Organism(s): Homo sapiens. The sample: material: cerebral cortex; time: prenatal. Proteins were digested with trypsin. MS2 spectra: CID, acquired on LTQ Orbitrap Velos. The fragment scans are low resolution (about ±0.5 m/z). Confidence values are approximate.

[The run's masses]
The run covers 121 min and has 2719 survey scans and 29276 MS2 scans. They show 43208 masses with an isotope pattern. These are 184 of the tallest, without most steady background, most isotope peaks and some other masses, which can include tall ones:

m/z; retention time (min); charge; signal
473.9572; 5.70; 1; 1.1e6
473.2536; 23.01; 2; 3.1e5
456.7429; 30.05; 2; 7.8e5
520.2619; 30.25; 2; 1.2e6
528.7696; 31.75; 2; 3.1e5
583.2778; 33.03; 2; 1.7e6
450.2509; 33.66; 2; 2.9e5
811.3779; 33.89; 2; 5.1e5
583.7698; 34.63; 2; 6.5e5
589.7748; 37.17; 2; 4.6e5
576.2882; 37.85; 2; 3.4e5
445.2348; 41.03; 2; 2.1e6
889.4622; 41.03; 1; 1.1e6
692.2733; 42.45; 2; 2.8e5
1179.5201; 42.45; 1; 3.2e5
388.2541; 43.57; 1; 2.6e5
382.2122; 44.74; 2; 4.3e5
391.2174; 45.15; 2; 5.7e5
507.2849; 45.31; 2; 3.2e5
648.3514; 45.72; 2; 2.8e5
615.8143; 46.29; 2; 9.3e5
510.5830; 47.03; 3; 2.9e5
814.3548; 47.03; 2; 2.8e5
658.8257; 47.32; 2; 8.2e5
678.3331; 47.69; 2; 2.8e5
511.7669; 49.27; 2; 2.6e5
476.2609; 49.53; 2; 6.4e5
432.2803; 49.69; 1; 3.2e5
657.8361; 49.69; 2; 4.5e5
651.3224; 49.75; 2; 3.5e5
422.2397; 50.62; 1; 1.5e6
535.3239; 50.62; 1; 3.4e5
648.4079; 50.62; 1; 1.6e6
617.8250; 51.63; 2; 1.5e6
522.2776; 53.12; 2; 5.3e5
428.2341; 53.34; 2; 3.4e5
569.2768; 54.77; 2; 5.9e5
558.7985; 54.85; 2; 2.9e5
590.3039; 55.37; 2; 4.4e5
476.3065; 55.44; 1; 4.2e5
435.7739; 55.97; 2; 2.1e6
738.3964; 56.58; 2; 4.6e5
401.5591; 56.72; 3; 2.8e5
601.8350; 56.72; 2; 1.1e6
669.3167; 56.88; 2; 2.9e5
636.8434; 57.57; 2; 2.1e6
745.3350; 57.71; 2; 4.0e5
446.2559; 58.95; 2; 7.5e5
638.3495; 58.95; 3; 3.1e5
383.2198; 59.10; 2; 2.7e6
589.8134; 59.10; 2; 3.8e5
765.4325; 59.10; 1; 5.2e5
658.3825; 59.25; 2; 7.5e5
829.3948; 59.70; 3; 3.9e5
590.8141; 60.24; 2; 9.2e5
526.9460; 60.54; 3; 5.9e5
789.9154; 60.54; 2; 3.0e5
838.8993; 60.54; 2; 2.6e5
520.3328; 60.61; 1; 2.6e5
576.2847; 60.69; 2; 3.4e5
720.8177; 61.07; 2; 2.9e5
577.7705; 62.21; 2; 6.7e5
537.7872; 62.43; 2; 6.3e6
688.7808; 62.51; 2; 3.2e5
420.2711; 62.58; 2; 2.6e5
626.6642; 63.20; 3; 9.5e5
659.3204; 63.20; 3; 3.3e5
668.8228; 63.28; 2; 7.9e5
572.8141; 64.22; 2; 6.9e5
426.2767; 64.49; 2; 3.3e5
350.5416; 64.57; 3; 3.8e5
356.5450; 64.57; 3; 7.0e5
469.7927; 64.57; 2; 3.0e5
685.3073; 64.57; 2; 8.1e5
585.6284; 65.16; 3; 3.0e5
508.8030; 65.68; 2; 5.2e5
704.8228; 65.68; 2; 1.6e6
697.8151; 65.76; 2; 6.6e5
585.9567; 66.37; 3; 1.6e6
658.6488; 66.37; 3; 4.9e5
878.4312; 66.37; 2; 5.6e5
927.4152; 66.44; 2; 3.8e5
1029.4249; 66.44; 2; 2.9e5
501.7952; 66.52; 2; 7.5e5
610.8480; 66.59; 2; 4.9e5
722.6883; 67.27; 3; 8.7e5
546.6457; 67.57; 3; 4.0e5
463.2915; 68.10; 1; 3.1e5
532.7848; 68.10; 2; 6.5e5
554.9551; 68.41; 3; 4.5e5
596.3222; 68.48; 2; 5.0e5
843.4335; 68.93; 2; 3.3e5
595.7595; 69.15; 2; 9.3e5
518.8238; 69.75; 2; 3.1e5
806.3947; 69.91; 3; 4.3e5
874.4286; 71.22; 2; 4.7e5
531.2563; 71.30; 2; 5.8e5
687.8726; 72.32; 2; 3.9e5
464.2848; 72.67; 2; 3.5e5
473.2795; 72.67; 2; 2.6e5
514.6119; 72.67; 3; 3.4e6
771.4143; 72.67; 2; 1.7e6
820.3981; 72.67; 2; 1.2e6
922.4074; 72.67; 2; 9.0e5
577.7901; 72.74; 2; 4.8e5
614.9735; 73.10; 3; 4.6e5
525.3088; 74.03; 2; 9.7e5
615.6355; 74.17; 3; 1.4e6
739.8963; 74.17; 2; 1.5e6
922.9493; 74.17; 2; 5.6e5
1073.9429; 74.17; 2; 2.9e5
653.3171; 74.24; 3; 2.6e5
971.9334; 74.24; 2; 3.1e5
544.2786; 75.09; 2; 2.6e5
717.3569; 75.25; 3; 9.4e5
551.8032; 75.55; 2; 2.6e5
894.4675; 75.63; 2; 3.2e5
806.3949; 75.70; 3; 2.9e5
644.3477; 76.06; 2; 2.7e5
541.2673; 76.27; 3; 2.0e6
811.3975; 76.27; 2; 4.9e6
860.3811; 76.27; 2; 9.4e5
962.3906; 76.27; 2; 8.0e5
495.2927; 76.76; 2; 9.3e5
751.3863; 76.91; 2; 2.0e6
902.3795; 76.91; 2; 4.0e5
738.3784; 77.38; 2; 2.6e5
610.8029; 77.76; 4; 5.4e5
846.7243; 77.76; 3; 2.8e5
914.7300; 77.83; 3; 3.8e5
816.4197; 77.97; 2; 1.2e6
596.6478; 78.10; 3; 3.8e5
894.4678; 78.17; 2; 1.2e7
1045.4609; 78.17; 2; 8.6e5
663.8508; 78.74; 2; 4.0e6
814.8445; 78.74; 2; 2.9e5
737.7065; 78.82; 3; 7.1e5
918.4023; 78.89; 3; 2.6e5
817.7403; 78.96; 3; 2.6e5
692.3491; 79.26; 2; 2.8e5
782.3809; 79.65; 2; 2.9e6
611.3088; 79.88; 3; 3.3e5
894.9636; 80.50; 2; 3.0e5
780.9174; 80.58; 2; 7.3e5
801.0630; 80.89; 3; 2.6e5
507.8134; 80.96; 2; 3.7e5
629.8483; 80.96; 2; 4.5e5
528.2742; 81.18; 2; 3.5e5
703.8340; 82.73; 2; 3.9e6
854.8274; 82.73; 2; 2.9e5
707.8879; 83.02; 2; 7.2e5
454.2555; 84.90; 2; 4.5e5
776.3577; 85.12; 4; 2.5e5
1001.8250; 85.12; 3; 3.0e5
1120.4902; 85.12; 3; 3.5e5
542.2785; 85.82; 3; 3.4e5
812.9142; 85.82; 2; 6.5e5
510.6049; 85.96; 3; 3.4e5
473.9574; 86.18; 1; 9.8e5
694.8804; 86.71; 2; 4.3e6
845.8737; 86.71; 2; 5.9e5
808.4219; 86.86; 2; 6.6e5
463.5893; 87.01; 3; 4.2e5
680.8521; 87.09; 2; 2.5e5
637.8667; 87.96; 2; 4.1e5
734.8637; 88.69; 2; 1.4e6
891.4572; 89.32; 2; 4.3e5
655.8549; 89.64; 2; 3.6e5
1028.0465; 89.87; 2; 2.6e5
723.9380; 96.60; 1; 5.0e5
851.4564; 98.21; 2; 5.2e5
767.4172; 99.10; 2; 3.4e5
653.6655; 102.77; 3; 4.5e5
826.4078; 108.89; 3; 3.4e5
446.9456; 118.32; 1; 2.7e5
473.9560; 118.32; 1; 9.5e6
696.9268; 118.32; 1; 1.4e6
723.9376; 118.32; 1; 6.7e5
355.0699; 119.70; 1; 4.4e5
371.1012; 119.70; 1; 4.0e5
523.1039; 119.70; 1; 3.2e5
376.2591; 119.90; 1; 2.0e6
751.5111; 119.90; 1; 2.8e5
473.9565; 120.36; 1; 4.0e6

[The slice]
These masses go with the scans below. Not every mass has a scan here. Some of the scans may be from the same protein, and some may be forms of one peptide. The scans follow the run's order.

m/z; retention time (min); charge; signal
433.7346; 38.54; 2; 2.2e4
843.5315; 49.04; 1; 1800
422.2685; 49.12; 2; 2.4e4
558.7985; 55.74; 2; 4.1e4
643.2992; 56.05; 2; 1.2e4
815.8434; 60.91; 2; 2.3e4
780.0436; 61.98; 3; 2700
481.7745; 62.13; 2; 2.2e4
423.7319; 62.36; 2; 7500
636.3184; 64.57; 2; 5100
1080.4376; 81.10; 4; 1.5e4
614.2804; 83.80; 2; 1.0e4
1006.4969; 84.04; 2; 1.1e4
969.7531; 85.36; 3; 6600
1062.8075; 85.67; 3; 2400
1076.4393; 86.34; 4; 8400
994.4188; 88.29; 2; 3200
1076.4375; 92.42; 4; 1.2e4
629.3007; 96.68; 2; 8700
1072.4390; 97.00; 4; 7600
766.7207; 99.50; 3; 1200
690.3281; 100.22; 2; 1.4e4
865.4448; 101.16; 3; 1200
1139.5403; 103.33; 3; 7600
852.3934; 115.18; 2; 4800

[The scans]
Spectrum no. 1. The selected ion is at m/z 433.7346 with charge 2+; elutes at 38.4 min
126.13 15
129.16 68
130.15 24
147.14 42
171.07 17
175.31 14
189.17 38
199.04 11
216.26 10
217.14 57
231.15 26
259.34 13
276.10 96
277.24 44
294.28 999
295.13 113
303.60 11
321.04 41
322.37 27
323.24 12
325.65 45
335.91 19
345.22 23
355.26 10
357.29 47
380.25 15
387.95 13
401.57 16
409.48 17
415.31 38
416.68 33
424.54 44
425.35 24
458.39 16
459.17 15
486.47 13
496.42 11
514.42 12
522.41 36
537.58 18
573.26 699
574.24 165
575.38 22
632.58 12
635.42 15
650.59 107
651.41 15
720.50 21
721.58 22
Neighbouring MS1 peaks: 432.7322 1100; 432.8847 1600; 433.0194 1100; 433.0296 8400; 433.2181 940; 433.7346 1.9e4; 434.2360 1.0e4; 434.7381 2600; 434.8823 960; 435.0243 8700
Assigned peaks: 147.14 y1 +K, 294.28 y2 +F, 522.41 y4 +LD, 650.59 y5 +K, 325.65 y5^2, 217.14 b2 +SE, 345.22 b3 +K, 573.26 b5 +LD, 720.50 b6 +F, 129.16 y1-18, 276.10 y2-18, 189.17 a2, 574.24 b5 M+1, 651.41 y5 M+1
Candidates:
* SEKLDFK, probability 0.70
* something unlisted, probability 0.30

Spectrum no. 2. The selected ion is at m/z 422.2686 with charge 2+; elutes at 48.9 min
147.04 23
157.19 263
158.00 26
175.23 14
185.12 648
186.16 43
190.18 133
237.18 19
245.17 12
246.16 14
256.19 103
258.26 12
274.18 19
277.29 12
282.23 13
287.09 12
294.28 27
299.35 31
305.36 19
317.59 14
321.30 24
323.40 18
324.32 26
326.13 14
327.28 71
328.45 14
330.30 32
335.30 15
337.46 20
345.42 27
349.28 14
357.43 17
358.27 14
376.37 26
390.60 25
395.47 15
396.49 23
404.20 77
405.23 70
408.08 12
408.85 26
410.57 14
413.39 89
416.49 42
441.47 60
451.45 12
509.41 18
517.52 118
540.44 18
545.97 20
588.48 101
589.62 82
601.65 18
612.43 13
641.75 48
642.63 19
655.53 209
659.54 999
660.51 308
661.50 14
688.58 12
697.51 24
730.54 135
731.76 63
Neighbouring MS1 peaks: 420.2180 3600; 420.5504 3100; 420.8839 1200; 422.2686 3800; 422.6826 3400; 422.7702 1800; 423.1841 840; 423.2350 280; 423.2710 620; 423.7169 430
Assigned peaks: 147.04 y1 +K, 404.20 y4 +SGI, 517.52 y5 +L, 588.48 y6 +A, 659.54 y7 +A, 330.30 y7^2, 730.54 y8 +A, 185.12 b2 +LA, 256.19 b3 +A, 327.28 b4 +A, 697.51 b8, 157.19 a2, 413.39 parent-18^2, 660.51 y7 M+1
Candidates:
* LAAALSGIK, probability 0.99

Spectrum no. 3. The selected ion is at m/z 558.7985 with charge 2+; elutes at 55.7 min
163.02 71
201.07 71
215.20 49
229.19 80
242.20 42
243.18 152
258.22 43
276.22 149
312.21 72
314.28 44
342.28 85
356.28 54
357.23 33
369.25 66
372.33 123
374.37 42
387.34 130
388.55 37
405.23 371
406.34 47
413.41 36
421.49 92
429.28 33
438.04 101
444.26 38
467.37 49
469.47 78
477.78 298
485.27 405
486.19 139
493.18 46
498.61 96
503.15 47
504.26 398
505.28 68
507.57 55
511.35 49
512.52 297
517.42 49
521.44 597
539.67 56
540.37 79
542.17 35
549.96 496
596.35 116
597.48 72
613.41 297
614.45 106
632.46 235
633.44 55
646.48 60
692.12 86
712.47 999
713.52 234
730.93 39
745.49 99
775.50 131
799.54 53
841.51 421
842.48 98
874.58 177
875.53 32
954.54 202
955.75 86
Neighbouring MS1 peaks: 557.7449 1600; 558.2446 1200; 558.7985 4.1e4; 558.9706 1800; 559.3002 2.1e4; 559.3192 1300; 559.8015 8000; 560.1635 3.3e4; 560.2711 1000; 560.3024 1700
Assigned peaks: 163.02 y2 +SG, 276.22 y3 +L, 405.23 y4 +E, 504.26 y5 +V, 632.46 y6 +Q, 745.49 y7 +L, 874.58 y8 +E, 243.18 b2 +NK, 372.33 b3 +E, 485.27 b4 +L, 613.41 b5 +Q, 712.47 b6 +V, 841.51 b7 +E, 421.49 b7^2, 954.54 b8 +L, 477.78 b8^2, 521.44 b9^2 +S, 258.22 y3-18, 387.34 y4-18, 467.37 b4-18, 596.35 b5-17, 215.20 a2, 549.96 parent-18^2, 406.34 y4 M+1, 486.19 b4 M+1, 505.28 y5 M+1, 614.45 b5 M+1, 633.44 y6 M+1, 713.52 b6 M+1, 842.48 b7 M+1, 875.53 y8 M+1
Candidates:
* NKELQVELSG, probability 0.99

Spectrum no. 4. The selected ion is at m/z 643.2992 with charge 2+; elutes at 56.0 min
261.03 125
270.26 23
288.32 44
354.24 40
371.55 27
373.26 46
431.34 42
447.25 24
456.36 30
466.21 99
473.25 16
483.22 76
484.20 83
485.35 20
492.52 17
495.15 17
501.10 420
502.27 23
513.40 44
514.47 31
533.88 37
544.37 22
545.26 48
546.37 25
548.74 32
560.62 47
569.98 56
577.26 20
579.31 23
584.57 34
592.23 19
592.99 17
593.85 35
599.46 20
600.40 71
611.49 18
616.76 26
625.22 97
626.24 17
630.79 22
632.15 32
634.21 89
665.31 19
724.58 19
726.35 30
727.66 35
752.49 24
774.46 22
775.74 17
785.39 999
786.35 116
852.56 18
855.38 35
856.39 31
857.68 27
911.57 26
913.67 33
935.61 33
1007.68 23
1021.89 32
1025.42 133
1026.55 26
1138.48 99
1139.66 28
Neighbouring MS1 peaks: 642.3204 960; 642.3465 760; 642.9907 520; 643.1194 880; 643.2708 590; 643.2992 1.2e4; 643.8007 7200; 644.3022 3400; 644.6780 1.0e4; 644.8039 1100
Assigned peaks: 261.03 y2 +LE, 431.34 y4 +GI, 785.39 y7 +PQE, 373.26 b3 +NEE, 501.10 b5 +GA, 726.35 b7 +PQ, 855.38 b8 +E, 1025.42 b10 +GI, 1138.48 b11 +L, 483.22 b5-18, 484.20 b5-17, 634.21 parent-18^2, 485.35 b5-17 M+1, 502.27 b5 M+1, 786.35 y7 M+1, 1026.55 b10 M+1, 1139.66 b11 M+1
Candidates:
* NEEGAPQEGILE, probability 0.99

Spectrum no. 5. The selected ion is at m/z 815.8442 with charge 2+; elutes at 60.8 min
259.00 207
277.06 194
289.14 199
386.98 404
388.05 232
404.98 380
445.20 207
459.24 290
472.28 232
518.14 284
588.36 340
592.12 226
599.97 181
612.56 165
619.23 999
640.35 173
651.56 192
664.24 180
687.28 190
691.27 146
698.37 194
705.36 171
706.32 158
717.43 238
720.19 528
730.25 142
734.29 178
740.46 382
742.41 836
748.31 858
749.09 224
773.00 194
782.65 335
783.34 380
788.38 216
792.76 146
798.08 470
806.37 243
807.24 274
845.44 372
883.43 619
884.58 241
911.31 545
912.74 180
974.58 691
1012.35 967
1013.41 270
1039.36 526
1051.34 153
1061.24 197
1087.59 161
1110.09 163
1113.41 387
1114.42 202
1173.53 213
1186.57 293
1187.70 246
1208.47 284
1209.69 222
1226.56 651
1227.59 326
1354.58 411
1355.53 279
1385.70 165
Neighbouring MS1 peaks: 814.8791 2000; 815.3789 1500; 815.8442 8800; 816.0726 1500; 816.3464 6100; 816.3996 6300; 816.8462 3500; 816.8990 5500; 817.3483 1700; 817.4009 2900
Assigned peaks: 277.06 y2 +EE, 404.98 y3 +Q, 518.14 y4 +L, 619.23 y5 +T, 748.31 y6 +E, 911.31 y7 +Y, 1039.36 y8 +Q, 1186.57 y9 +M(+15.99), 445.20 b4, 592.12 b5 +M(+15.99), 720.19 b6 +Q, 883.43 b7 +Y, 1012.35 b8 +E, 1113.41 b9 +T, 1226.56 b10 +L, 1354.58 b11 +Q, 259.00 y2-18, 730.25 y6-18, 1208.47 b10-18, 884.58 b7 M+1, 1013.41 b8 M+1, 1114.42 b9 M+1, 1187.70 y9 M+1, 1227.59 b10 M+1, 1355.53 b11 M+1
Candidates:
* SDLEM(+15.99)QYETLQEE, probability 0.99

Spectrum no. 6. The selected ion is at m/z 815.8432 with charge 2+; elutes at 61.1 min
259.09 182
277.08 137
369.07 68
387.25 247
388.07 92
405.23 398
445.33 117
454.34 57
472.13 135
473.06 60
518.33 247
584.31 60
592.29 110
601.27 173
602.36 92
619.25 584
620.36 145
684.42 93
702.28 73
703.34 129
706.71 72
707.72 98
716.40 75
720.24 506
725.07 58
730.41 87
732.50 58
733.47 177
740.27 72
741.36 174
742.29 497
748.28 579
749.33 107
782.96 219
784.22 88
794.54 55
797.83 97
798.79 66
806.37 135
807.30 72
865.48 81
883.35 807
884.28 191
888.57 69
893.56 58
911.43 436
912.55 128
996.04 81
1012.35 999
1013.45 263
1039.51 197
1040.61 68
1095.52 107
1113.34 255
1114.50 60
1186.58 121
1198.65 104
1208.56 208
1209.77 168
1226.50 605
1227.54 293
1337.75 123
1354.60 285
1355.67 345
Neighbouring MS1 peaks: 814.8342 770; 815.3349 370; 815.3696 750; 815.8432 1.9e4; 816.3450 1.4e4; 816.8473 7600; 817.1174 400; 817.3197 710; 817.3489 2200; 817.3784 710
The same precursor as scan 5 and at about the same time. Recurring here: scan 5's y2, y3, y4, y5, y6, y7, y8 and y9.
Assigned peaks: 277.08 y2 +EE, 405.23 y3 +Q, 518.33 y4 +L, 619.25 y5 +T, 748.28 y6 +E, 911.43 y7 +Y, 1039.51 y8 +Q, 1186.58 y9 +M(+15.99), 445.33 b4, 592.29 b5 +M(+15.99), 720.24 b6 +Q, 883.35 b7 +Y, 1012.35 b8 +E, 1113.34 b9 +T, 1226.50 b10 +L, 1354.60 b11 +Q, 259.09 y2-18, 601.27 y5-18, 730.41 y6-18, 702.28 b6-18, 703.34 b6-17, 1208.56 b10-18, 620.36 y5 M+1, 749.33 y6 M+1, 884.28 b7 M+1, 912.55 y7 M+1, 1013.45 b8 M+1, 1040.61 y8 M+1, 1114.50 b9 M+1, 1227.54 b10 M+1
Candidates:
* SDLEM(+15.99)QYETLQEE, probability 0.99

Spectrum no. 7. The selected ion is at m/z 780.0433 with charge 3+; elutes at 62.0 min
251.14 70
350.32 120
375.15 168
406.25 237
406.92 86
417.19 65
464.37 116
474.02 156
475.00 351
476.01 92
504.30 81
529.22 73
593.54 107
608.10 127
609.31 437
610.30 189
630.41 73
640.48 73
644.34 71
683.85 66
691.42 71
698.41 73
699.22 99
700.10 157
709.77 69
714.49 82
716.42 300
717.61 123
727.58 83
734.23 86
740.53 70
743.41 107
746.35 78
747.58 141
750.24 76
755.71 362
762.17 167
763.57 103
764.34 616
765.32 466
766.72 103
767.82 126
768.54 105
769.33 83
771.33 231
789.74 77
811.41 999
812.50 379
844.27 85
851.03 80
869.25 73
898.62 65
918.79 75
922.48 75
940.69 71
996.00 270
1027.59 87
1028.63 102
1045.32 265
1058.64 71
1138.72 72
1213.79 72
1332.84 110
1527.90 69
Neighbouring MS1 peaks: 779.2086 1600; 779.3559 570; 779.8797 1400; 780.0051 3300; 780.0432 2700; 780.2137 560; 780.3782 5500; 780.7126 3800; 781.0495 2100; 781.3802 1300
Assigned peaks: 375.15 y3 +AER, 504.30 y4 +E, 714.49 y6 +PL, 811.41 y7 +P, 406.25 y7^2, 940.69 y8 +E, 640.48 b5, 898.62 b7 +EE, 1213.79 b10 +EGE, 700.10 b12^2 +GQ, 1527.90 b13 +E, 764.34 b13^2, 922.48 y8-18, 755.71 b13-18^2 or b13-17^2, 1027.59 b8 or y18^2, 812.50 y7 M+1
Candidates:
* RQELLEEEGEGQEPPLEAER, probability 0.99

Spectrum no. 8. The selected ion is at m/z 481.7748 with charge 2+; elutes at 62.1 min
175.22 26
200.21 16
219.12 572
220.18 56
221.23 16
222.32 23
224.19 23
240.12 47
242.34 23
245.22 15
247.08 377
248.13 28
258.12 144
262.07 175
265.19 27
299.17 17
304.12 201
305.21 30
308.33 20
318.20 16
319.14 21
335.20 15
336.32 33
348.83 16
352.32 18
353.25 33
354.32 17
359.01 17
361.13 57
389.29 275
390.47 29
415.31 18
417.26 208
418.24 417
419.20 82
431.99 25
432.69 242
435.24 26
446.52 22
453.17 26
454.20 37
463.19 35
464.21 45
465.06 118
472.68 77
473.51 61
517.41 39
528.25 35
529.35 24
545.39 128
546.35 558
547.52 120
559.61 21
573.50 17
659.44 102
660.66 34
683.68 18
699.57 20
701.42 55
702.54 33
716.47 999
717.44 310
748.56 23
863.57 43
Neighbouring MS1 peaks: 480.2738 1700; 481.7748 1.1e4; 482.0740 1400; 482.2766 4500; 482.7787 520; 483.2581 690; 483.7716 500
Assigned peaks: 175.22 y1 +R, 262.07 y2 +S, 361.13 y3 +V, 418.24 y4 +G, 546.35 y5 +Q, 659.44 y6 +L, 716.47 y7 +G, 863.57 y8 +F, 432.69 y8^2, 247.08 b2 +VF, 304.12 b3 +G, 417.26 b4 +L, 545.39 b5 +Q, 701.42 b7 +GV, 219.12 a2, 389.29 a4, 419.20 y4 M+1, 547.52 y5 M+1, 702.54 b7 M+1, 717.44 y7 M+1
Candidates:
* VFGLQGVSR, probability 0.99

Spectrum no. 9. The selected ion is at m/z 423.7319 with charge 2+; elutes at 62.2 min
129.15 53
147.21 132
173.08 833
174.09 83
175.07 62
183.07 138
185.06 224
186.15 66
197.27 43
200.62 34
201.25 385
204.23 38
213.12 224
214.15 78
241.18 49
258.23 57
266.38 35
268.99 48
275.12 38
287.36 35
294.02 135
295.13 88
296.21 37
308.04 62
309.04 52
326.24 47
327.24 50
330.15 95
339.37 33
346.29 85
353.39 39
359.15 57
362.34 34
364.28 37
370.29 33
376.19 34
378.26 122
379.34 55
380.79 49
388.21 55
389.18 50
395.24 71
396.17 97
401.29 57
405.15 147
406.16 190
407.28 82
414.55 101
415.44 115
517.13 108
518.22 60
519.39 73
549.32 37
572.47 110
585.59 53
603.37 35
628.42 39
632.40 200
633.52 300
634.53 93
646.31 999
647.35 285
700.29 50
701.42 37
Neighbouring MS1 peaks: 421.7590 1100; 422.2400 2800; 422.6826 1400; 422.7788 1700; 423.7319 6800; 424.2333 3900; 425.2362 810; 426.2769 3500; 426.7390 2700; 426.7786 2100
Assigned peaks: 147.21 y1 +K, 275.12 y2 +K, 646.31 y5 +EEL, 201.25 b2 +AE, 330.15 b3 +E, 572.47 b5 +EL, 700.29 b6 +K, 129.15 y1-18, 258.23 y2-17, 370.29 y3-18, 628.42 y5-18, 183.07 b2-18, 173.08 a2, 647.35 y5 M+1
Candidates:
* AEEELKK, probability 0.85
* SIEQLEK, probability 0.05
The evidence is split between these peptides.

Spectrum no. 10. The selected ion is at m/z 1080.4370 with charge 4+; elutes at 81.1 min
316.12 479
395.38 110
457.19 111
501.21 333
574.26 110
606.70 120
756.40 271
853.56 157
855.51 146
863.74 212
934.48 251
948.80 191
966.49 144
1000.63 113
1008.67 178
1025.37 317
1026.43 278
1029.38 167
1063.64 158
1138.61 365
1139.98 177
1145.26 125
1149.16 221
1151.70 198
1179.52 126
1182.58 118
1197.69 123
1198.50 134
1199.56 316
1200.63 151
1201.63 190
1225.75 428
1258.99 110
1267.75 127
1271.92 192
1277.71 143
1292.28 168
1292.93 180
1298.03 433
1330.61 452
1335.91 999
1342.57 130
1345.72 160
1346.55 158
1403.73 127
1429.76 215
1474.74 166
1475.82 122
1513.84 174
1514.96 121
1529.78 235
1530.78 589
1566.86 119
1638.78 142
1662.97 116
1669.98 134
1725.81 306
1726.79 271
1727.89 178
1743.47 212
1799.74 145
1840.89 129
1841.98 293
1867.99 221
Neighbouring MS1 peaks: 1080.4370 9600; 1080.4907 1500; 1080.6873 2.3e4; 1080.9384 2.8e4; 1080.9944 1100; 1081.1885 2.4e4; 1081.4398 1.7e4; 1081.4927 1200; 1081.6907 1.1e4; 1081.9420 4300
Relative to scan 4, this peptide measures about 3033.14 Da heavier. The peaks in common include that scan's b5, b8, b10 and b11.
Assigned peaks: 316.12 y3 +PEA, 1513.84 y13, 501.21 b5, 855.51 b8 +PQE, 1025.37 b10 +GI, 1138.61 b11 +L, 1267.75 b12 +E, 1529.78 b14 +DM(+15.99), 1725.81 b16 +PV, 1840.89 b17 +D, 1403.73 b25^2, 1182.58 y10-18 or y20-18^2, 1514.96 y13 M+1, 1726.79 b16 M+1
Candidates:
* NEEGAPQEGILEDM(+15.99)PVDPDNEAYEM(+15.99)PSEEGYQDYEPEA, probability 0.90

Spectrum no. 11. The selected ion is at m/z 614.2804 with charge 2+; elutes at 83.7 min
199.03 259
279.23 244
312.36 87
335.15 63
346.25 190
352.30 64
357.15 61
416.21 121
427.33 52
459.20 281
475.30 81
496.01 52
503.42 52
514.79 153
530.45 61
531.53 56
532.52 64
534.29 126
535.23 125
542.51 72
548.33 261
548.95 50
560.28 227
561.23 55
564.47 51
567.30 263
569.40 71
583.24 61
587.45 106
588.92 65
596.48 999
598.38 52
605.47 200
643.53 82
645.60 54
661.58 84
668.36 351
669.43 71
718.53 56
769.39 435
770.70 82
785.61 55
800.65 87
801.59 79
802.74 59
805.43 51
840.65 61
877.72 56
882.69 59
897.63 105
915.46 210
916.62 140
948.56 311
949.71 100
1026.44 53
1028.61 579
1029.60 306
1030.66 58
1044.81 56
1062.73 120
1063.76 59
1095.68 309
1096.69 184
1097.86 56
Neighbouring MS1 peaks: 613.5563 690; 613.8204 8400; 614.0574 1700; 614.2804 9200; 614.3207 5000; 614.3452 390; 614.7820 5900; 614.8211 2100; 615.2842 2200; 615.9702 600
Assigned peaks: 352.30 y2 +WF, 567.30 y5 +GSA, 668.36 y6 +T, 769.39 y7 +T, 346.25 b3 +SEE, 459.20 b4 +I, 560.28 b5 +T, 805.43 b8 +TGS, 335.15 y2-17, 199.03 b2-18, 605.47 parent-18^2, 561.23 b5 M+1, 669.43 y6 M+1
Candidates:
* SEEITTGSAWF, probability 0.99

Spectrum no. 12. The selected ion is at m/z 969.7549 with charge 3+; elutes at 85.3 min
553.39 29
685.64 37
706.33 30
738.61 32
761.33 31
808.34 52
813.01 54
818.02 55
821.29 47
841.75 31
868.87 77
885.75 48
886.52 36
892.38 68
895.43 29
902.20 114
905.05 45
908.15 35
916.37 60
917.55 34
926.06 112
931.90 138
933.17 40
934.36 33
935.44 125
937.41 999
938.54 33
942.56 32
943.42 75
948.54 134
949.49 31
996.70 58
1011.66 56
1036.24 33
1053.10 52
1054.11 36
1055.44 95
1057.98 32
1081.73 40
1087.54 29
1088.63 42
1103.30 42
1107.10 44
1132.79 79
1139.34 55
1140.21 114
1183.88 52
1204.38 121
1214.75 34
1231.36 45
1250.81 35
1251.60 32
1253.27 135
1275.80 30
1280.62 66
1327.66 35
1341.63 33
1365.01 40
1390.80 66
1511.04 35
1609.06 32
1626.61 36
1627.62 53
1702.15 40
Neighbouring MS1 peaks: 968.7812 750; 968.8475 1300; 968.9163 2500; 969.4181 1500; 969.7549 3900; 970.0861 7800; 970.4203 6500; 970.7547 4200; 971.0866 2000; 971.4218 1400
Assigned peaks: 916.37 y8, 1204.38 y21^2, 1087.54 b11, 996.70 b18^2, 1053.10 b19^2 +L, 1081.73 b20^2 +G, 1231.36 b23-98^2, 902.20 y15-18^2 or b25-98^3, 937.41 parent-98^3, 917.55 y8 M+1
Candidates:
* KM(+15.99)GAPESGLAEYLFDKHTLGDS(+79.97)DNES, probability 0.25
* KM(+15.99)GAPESGLAEYLFDKHTLGDSDNES(+79.97), probability 0.10
* something unlisted, probability 0.65
Too few site-determining ions to place the modification firmly.

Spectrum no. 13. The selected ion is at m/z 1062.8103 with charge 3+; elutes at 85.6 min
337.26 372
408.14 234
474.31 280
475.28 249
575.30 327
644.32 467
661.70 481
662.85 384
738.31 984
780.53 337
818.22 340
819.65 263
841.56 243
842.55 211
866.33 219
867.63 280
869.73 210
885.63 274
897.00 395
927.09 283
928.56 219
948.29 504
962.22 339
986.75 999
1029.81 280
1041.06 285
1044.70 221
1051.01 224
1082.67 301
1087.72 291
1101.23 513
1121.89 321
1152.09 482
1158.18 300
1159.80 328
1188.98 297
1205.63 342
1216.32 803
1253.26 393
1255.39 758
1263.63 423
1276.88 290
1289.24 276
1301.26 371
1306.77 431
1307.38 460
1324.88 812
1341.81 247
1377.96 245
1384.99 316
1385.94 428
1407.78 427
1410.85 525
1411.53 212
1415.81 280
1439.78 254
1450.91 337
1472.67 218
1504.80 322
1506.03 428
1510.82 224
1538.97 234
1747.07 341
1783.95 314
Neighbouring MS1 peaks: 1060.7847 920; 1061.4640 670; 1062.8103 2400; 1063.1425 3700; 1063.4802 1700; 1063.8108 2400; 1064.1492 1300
Assigned peaks: 474.31 y4, 575.30 y5 +T, 738.31 y6 +Y, 885.63 y7 +F, 986.75 y8 +T, 1324.88 y11 +PQL, 1439.78 y12 +D, 1263.63 y23^2, 1450.91 y26^2 +FLN, 661.70 b7, 1504.80 b16, 1044.70 b21^2, 1101.23 b22^2 +L, 1306.77 b25^2 +TFY, 867.63 y7-18, 1415.81 b15-18, 1216.32 b24-18^2, 1276.88 a14
Candidates:
* AGSAFLNPEGDSGTEAENDPQLTFYTDPSR, probability 0.90

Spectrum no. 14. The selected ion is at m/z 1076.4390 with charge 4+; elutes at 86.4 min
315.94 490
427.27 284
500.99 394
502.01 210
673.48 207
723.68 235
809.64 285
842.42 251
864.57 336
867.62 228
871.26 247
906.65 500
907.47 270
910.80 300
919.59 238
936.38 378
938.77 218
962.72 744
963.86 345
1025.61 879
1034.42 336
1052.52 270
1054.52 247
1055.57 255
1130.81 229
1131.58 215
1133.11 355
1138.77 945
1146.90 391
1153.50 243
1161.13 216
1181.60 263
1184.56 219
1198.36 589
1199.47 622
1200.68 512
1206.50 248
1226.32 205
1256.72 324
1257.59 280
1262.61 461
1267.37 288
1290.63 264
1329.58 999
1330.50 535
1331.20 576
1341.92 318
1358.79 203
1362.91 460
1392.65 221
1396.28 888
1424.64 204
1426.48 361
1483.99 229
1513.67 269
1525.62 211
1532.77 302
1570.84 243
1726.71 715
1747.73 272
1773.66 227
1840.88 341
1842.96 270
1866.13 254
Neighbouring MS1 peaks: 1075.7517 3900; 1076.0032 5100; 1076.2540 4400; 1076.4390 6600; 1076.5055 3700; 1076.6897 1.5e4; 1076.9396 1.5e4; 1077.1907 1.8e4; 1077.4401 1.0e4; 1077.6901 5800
Compared with scan 10, the neutral mass is about 15.99 Da lighter. Recurring here: that scan's b10, b11, b17, y3 and y13.
Assigned peaks: 315.94 y3 +PEA, 1329.58 y11, 1513.67 y13 +PS, 1773.66 y15 +EM, 1025.61 b10, 1138.77 b11 +L, 1840.88 b17, 1726.71 b31^2, 427.27 y4-18, 1054.52 y9-17, 1256.72 b23-18^2, 1330.50 y11 M+1
Candidates:
* NEEGAPQEGILEDM(+15.99)PVDPDNEAYEMPSEEGYQDYEPEA, probability 0.60
* NEEGAPQEGILEDMPVDPDNEAYEM(+15.99)PSEEGYQDYEPEA, probability 0.30
Too few site-determining ions to place the modification firmly.

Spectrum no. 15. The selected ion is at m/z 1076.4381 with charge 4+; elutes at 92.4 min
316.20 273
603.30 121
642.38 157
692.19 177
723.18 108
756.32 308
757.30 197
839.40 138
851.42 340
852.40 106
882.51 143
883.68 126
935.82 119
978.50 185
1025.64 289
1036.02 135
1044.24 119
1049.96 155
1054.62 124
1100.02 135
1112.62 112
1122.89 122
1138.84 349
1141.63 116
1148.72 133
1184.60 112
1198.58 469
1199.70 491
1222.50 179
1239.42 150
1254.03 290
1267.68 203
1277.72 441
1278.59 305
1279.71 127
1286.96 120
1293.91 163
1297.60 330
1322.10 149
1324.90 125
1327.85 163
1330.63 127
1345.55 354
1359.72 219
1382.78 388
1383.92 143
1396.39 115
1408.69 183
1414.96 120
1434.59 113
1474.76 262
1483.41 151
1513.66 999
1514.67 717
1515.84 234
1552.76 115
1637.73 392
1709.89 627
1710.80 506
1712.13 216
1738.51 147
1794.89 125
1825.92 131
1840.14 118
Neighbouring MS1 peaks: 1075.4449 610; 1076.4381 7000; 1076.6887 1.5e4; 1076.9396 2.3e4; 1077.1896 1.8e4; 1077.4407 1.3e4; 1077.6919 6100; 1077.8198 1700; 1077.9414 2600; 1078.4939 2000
Assigned peaks: 316.20 y3 +PEA, 851.42 y7, 1513.66 y13, 1025.64 b10, 1267.68 b12 +LE, 1382.78 b13 +D, 1709.89 b16 +MPV, 1322.10 b24^2, 852.40 y7 M+1, 1383.92 b13 M+1, 1514.67 y13 M+1, 1710.80 b16 M+1
Candidates:
* NEEGAPQEGILEDMPVDPDNEAYEM(+15.99)PSEEGYQDYEPEA, probability 0.50
* NEEGAPQEGILEDM(+15.99)PVDPDNEAYEMPSEEGYQDYEPEA, probability 0.10
* something unlisted, probability 0.40
Too few site-determining ions to place the modification firmly.

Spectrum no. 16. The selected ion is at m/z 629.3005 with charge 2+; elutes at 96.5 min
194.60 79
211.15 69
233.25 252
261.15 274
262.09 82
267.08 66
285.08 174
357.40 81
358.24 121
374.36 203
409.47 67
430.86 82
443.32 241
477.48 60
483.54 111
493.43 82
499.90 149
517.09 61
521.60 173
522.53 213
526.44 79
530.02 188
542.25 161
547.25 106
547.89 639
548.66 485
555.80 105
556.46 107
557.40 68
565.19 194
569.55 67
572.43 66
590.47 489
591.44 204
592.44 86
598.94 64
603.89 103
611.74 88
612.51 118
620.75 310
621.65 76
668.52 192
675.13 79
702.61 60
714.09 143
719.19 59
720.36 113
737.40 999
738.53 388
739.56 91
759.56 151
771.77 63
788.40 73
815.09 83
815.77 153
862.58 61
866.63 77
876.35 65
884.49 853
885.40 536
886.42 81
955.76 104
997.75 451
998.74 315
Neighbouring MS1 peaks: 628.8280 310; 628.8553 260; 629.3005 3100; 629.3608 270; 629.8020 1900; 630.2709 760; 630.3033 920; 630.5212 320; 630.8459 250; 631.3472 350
Assigned peaks: 285.08 y2 +HE, 443.32 y4 +GT, 590.47 y5 +F, 737.40 y6 +F, 884.49 y7 +F, 997.75 y8 +I, 547.89 y9^2 +P, 261.15 b2 +YP, 374.36 b3 +I, 521.60 b4 +F, 668.52 b5 +F, 572.43 y5-18, 866.63 y7-18, 233.25 a2, 493.43 a4, 620.75 parent-18^2, 591.44 y5 M+1, 738.53 y6 M+1, 885.40 y7 M+1, 998.74 y8 M+1
Candidates:
* YPIFFFGTHE, probability 0.99

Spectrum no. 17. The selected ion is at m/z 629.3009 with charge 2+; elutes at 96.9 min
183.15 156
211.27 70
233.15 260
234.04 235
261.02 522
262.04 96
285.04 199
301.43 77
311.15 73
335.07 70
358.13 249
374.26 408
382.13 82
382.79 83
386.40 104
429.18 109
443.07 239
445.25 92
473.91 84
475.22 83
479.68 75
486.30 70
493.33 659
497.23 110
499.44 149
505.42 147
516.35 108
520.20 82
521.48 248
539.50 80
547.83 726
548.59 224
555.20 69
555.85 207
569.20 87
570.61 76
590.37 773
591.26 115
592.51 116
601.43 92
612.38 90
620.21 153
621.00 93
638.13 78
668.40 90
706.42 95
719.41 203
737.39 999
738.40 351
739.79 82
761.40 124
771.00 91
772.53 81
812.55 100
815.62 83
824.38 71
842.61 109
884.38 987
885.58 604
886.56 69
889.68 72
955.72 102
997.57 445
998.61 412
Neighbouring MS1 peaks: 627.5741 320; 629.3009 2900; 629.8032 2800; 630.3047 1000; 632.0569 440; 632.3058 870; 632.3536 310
Same precursor as scan 16 and at about the same time. The peaks in common include that scan's b4, b5, y2, y5, y6, y7, y8 and y9^2.
Assigned peaks: 285.04 y2 +HE, 386.40 y3 +T, 590.37 y5 +FG, 737.39 y6 +F, 884.38 y7 +F, 997.57 y8 +I, 499.44 y8^2, 547.83 y9^2 +P, 261.02 b2 +YP, 374.26 b3 +I, 521.48 b4 +F, 668.40 b5 +F, 815.62 b6 +F, 719.41 y6-18, 233.15 a2, 493.33 a4, 443.07 y4 or y7^2, 620.21 parent-18^2, 591.26 y5 M+1, 738.40 y6 M+1
Candidates:
* YPIFFFGTHE, probability 0.99

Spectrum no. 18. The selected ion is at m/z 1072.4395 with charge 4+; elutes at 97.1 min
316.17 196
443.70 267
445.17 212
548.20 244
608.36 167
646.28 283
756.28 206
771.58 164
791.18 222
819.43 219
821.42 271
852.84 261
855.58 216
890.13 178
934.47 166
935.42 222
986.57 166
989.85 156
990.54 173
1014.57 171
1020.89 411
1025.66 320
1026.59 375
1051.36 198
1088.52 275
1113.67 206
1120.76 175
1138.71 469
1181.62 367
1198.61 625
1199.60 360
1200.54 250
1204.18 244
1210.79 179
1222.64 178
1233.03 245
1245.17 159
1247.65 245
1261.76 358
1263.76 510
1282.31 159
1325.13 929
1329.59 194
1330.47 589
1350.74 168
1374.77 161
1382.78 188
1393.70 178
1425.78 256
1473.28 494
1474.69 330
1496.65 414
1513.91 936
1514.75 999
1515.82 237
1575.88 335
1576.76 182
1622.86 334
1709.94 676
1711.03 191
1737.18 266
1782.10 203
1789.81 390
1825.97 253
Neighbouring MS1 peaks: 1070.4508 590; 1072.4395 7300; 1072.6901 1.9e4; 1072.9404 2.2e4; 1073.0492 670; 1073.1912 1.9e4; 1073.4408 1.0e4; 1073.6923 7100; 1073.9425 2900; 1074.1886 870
Compared with scan 10, the neutral mass is about 31.99 Da lighter. Recurring here: that scan's b8, b10 and b11.
Assigned peaks: 608.36 y5, 1014.57 y8 +YQD, 1329.59 y11 +EEG, 855.58 b8, 1025.66 b10 +GI, 1138.71 b11 +L, 1382.78 b13 +ED, 1709.94 b16 +MPV, 1120.76 b11-18, 1513.91 b14 or y13, 1711.03 b16 M+1
Candidates:
* NEEGAPQEGILEDMPVDPDNEAYEMPSEEGYQDYEPEA, probability 0.90

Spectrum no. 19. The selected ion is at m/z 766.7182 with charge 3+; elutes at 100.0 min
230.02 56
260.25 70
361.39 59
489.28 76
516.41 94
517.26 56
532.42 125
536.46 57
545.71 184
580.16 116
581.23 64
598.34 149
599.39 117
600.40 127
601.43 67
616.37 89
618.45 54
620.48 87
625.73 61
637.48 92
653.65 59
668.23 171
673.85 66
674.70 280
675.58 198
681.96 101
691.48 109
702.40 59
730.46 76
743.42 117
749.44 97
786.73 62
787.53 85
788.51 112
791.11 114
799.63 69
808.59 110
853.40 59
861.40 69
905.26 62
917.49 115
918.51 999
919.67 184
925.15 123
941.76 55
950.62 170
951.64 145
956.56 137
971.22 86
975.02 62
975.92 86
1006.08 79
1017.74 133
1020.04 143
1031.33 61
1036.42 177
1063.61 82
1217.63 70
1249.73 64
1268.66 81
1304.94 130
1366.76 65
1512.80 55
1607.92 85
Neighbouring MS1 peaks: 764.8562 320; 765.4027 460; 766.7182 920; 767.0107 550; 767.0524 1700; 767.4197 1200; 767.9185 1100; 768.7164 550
Assigned peaks: 260.25 y2 +IK, 545.71 y5 +DGL, 674.70 y6 +E, 950.62 y8 +YL, 618.45 y11^2 +ADV, 1063.61 b9, 1249.73 b11 +AD, 625.73 b11^2, 1020.04 b18^2, 791.11 y14-18^2, 787.53 b7 or y7
Candidates:
* IINDDQ(+0.98)SLYADVYLEDGLIK, probability 0.45
* IIN(+0.98)DDQSLYADVYLEDGLIK, probability 0.40
* something unlisted, probability 0.15
Too few site-determining ions to place the modification firmly.

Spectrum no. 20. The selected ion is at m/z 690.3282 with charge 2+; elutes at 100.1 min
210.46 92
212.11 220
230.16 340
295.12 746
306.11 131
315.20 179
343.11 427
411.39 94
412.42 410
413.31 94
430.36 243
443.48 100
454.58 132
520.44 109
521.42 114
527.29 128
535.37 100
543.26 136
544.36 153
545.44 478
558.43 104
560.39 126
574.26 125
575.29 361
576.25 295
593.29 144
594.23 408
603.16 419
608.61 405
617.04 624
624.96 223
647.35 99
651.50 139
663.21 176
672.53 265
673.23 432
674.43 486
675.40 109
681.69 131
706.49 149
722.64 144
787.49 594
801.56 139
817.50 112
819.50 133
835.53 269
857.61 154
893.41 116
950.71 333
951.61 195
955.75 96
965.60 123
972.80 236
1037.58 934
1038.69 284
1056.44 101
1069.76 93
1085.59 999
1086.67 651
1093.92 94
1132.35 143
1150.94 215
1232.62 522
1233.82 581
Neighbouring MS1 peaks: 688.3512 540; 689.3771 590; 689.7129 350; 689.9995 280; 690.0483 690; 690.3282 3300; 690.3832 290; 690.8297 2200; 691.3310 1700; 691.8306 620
Assigned peaks: 295.12 y2 +FE, 545.44 y4 +HI, 674.43 y5 +E, 787.49 y6 +I, 950.71 y7 +Y, 1037.58 y8 +S, 230.16 b2 +DN, 343.11 b3 +L, 430.36 b4 +S, 593.29 b5 +Y, 706.49 b6 +I, 835.53 b7 +E, 1085.59 b9 +HI, 1232.62 b10 +F, 617.04 b10^2, 527.29 y4-18, 212.11 b2-18, 575.29 b5-18, 817.50 b7-18, 315.20 a3, 681.69 parent-18^2, 675.40 y5 M+1, 951.61 y7 M+1, 1038.69 y8 M+1, 1086.67 b9 M+1
Candidates:
* DNLSYIEHIFE, probability 0.99

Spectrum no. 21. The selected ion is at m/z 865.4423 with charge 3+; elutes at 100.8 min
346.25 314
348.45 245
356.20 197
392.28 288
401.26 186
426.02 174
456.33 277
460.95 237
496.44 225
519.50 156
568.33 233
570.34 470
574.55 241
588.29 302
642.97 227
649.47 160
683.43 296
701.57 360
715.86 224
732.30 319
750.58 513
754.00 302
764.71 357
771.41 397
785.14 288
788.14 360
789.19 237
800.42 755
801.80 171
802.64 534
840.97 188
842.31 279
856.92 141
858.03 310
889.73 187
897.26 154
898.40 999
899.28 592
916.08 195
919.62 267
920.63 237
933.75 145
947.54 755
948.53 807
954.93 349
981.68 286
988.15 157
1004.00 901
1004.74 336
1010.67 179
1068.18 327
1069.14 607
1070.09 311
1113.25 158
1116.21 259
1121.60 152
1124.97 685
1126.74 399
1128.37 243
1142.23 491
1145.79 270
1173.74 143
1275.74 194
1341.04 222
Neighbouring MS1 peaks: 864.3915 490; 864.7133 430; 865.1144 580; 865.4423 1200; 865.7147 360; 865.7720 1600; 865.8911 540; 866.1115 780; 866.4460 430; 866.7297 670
Assigned peaks: -
Candidates: unidentified

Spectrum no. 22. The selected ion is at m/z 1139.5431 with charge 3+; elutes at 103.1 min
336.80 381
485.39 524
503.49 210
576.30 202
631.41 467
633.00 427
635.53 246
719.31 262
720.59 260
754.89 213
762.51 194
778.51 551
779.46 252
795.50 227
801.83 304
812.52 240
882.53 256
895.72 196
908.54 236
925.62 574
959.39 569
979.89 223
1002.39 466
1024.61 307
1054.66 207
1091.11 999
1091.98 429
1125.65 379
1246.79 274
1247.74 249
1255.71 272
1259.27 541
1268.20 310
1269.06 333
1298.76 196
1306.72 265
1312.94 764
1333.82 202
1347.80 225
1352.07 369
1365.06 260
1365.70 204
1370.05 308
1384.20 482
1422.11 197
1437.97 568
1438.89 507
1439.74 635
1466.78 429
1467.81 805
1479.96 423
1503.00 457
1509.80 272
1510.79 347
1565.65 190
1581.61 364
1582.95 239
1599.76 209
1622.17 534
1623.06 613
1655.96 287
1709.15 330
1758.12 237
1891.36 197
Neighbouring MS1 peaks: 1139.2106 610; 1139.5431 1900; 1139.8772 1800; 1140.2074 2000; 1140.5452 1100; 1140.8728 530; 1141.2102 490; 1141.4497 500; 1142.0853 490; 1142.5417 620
Assigned peaks: 576.30 y6, 633.00 y7 +G, 720.59 y8 +S, 1347.80 y14, 795.50 y16^2 +LE, 1333.82 y26^2, 1255.71 b25^2, 1599.76 b33^2, 1246.79 b25-18^2, 908.54 a11
Candidates:
* APSPLGVAGDAMEMVVDSVLEDIVNSVSGEGGDAK selected as M+1, probability 0.60
* something unlisted, probability 0.40

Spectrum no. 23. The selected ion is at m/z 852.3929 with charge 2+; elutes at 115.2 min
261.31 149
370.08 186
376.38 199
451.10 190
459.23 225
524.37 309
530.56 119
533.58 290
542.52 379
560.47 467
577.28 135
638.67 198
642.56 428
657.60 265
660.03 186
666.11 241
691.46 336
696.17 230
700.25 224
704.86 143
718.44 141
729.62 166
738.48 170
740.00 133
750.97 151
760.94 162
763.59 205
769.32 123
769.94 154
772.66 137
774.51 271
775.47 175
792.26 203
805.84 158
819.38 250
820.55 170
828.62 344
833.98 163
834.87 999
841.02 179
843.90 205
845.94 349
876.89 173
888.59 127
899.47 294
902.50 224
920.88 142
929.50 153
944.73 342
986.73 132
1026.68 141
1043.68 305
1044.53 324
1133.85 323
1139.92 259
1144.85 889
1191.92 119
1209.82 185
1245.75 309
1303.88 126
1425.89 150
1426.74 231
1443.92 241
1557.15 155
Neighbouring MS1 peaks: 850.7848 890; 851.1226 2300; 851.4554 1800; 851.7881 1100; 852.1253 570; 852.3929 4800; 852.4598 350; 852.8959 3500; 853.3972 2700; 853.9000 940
Compared with scan 11, the neutral mass is about 476.23 Da heavier. Shared peaks include scan 11's b4 and b5. Moved by the same mass: that scan's y2 to 828.62 (y6 here), y5 to 1043.68 (y9 here), y6 to 1144.85 (y10 here), y7 to 1245.75 (y11 here).
Assigned peaks: 261.31 y2 +LE, 642.56 y5 +FSF, 828.62 y6 +W, 899.47 y7 +A, 986.73 y8 +S, 1043.68 y9 +G, 1144.85 y10 +T, 1245.75 y11 +T, 459.23 b4, 560.47 b5 +T, 718.44 b7 +TG, 1209.82 b11, 1443.92 b13 +SF, 542.52 b5-18, 1044.53 b10-18, 1425.89 b13-18
Candidates:
* SEEITTGSAWFSFLE, probability 0.99

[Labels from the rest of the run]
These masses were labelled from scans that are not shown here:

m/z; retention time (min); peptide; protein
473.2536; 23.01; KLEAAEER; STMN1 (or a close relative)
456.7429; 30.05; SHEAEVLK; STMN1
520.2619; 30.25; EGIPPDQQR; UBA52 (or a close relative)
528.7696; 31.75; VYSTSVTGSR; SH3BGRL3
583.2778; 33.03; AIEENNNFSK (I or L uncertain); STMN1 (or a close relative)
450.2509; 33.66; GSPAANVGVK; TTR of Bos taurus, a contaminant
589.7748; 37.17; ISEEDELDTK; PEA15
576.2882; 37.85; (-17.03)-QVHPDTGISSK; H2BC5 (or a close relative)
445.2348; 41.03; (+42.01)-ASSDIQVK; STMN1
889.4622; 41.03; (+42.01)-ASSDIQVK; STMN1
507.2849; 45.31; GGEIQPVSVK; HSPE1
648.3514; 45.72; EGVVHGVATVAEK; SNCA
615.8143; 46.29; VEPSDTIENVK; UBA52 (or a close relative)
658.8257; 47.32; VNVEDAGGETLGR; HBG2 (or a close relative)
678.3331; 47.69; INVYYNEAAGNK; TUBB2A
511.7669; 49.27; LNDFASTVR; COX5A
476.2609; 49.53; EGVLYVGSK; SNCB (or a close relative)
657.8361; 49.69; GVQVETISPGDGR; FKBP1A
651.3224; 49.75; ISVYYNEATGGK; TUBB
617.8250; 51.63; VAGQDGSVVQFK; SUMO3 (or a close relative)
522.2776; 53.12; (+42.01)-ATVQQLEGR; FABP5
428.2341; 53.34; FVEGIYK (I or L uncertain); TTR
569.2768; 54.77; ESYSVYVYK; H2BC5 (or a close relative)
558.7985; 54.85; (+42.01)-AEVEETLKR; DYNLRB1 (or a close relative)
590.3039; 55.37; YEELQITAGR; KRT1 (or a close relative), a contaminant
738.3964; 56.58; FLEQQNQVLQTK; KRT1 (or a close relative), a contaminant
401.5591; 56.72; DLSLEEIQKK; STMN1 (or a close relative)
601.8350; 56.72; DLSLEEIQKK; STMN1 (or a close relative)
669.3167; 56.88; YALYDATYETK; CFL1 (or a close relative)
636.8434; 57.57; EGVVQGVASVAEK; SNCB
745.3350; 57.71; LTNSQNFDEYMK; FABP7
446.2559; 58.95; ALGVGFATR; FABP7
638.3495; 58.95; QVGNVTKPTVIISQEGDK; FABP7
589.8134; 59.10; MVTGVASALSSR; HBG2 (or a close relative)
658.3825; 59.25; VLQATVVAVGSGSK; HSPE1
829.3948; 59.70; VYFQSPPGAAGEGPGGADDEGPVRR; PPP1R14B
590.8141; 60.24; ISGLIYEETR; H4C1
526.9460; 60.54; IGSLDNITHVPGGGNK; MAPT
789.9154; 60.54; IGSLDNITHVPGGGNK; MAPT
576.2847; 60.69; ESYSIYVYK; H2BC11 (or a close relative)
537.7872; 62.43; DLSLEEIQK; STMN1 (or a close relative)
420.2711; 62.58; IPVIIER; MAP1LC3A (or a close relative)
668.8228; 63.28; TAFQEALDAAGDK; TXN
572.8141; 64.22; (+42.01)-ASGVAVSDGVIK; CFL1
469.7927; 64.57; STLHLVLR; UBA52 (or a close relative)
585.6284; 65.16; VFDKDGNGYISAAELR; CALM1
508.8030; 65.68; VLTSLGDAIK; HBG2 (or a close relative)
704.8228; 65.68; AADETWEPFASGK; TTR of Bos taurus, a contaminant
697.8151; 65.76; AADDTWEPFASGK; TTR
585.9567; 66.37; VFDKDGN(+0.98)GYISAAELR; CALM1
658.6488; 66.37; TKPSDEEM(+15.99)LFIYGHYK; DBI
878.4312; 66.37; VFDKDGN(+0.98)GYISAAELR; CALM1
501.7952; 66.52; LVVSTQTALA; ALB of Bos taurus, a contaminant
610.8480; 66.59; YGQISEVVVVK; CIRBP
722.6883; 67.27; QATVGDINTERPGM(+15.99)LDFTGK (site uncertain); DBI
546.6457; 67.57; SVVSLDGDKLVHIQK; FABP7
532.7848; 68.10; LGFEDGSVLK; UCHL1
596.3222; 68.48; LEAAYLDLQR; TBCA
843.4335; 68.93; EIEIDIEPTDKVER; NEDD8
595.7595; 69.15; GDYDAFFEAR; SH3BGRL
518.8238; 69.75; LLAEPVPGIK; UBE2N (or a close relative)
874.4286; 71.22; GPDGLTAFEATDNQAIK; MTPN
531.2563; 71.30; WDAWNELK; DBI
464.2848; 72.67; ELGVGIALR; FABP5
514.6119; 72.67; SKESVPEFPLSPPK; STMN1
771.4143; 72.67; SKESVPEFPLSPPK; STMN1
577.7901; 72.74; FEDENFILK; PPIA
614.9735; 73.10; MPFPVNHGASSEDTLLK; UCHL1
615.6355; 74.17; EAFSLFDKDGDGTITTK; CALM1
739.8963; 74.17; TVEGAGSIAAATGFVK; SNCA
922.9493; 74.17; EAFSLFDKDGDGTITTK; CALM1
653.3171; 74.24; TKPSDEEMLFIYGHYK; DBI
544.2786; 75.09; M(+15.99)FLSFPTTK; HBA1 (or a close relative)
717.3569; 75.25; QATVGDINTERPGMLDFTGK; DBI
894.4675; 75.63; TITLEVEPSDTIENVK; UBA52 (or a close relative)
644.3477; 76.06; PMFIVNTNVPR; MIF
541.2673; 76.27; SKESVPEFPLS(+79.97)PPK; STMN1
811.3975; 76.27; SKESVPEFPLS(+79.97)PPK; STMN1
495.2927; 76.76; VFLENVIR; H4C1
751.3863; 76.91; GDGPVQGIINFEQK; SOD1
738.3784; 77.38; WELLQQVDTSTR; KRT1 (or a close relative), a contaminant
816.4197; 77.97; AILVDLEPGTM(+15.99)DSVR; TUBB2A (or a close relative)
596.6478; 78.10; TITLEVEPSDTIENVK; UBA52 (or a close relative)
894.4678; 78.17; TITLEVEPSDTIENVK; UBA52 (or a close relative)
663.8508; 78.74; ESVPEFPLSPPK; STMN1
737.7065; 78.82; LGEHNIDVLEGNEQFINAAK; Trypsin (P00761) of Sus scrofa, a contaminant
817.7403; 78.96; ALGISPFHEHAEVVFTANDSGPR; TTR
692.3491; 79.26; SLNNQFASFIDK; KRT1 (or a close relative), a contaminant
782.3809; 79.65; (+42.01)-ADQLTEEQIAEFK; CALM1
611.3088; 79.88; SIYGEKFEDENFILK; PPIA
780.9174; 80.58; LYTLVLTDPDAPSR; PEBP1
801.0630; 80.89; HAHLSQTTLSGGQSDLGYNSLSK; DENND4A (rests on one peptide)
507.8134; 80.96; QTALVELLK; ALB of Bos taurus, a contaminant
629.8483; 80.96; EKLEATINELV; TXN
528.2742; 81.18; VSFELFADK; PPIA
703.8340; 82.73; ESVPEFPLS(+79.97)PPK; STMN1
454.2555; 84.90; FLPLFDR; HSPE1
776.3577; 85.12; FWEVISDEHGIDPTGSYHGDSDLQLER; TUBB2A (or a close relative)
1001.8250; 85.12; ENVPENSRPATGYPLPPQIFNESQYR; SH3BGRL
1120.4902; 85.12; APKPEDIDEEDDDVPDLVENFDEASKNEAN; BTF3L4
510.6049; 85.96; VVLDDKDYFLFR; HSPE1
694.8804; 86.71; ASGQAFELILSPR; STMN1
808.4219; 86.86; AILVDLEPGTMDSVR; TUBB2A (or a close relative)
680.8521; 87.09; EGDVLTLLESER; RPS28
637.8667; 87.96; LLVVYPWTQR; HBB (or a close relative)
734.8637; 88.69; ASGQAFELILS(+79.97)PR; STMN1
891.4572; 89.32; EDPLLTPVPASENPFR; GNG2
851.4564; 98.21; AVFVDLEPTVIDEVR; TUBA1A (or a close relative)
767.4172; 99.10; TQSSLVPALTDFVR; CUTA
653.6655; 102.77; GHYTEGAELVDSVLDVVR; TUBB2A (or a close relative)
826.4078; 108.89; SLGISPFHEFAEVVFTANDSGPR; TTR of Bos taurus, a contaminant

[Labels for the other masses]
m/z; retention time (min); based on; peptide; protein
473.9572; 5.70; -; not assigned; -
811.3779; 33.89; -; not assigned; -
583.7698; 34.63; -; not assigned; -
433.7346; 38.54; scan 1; SEKLDFK (uncertain); -
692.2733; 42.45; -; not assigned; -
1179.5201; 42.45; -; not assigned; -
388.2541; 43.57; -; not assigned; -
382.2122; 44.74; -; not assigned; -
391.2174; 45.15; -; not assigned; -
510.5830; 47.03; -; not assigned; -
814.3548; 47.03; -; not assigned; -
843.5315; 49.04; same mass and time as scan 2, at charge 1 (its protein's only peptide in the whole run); LAAALSGIK; ERVK13-1 (rests on one peptide)
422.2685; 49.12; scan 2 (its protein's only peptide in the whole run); LAAALSGIK; ERVK13-1 (rests on one peptide)
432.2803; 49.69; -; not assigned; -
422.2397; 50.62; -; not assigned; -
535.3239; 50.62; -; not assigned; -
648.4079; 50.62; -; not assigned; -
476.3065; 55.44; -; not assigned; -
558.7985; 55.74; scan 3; NKELQVELSG; STMN2
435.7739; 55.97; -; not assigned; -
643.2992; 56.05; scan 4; NEEGAPQEGILE; SNCA
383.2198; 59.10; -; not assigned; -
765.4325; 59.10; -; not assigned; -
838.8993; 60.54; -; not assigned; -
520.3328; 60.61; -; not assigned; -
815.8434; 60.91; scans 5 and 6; SDLEM(+15.99)QYETLQEE; KRT9 (or a close relative), a contaminant
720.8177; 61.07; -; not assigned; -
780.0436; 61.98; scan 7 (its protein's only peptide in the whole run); RQELLEEEGEGQEPPLEAER; CRACD (rests on one peptide)
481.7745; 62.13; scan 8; VFGLQGVSR; CRMP1
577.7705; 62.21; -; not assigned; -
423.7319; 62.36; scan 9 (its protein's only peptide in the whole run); AEEELKK; PLD1 (rests on one peptide)
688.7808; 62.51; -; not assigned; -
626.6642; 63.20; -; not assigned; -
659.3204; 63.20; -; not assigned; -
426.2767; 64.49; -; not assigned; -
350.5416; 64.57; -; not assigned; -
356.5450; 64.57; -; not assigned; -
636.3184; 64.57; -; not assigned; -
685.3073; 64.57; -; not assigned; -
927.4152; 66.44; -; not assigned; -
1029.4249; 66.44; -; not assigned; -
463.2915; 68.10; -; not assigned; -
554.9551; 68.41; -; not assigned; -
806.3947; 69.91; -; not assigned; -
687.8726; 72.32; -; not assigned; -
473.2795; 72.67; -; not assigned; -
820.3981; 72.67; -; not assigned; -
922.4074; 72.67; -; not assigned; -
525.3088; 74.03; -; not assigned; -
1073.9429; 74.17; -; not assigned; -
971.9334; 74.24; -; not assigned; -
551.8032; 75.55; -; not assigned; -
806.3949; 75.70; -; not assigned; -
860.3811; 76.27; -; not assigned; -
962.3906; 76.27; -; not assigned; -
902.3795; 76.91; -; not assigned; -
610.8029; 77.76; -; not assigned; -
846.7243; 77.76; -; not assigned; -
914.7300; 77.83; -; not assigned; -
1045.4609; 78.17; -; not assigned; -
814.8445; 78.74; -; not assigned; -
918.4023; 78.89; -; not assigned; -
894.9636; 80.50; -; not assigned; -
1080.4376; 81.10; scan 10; NEEGAPQEGILEDM(+15.99)PVDPDNEAYEM(+15.99)PSEEGYQDYEPEA; SNCA
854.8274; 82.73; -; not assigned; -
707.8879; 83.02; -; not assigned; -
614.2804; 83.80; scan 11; SEEITTGSAWF; PEA15
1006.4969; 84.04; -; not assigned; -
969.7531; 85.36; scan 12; KM(+15.99)GAPESGLAEYLFDKHTLGDS(+79.97)DNES (only a guess); FTH1, if the peptide is right
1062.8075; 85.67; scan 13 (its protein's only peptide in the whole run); AGSAFLNPEGDSGTEAENDPQLTFYTDPSR; ASTN1 (rests on one peptide)
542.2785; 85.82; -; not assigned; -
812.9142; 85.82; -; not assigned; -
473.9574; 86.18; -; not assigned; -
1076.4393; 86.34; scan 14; NEEGAPQEGILEDM(+15.99)PVDPDNEAYEMPSEEGYQDYEPEA (site uncertain); SNCA
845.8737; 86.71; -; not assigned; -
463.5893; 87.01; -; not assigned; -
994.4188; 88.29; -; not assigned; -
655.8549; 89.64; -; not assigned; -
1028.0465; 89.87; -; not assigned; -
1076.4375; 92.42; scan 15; NEEGAPQEGILEDMPVDPDNEAYEM(+15.99)PSEEGYQDYEPEA (only a guess); SNCA, if the peptide is right
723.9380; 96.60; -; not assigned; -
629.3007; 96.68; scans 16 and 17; YPIFFFGTHE; HDGFL3 (or a close relative)
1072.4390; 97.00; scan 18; NEEGAPQEGILEDMPVDPDNEAYEMPSEEGYQDYEPEA; SNCA
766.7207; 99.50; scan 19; IINDDQ(+0.98)SLYADVYLEDGLIK (site uncertain); CRMP1
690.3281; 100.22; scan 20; DNLSYIEHIFE; PEA15
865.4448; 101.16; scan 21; not assigned; -
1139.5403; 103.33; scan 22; APSPLGVAGDAMEMVVDSVLEDIVNSVSGEGGDAK selected as M+1 (uncertain); -
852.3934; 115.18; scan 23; SEEITTGSAWFSFLE; PEA15
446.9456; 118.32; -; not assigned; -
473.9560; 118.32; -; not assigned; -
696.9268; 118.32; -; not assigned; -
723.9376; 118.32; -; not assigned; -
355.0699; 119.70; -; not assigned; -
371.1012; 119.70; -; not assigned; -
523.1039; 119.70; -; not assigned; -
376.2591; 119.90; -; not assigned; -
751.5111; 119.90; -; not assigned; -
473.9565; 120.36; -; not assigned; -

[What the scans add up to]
- Scans 4, 10, 14 and 18: 2 peptides of Alpha-synuclein (SNCA, P37840). These scans cover residues 103-140 of its 140 residues. Scan 15 may belong here too.
- Scans 8 and 19: 2 peptides of Dihydropyrimidinase-related protein 1 (CRMP1, Q14194). These scans cover residues 24-43 and 488-496 of its 572 residues.
- Scans 11, 20 and 23: 3 peptides of Astrocytic phosphoprotein PEA-15 (PEA15, Q15121). These scans cover residues 36-50 and 58-68 of its 130 residues.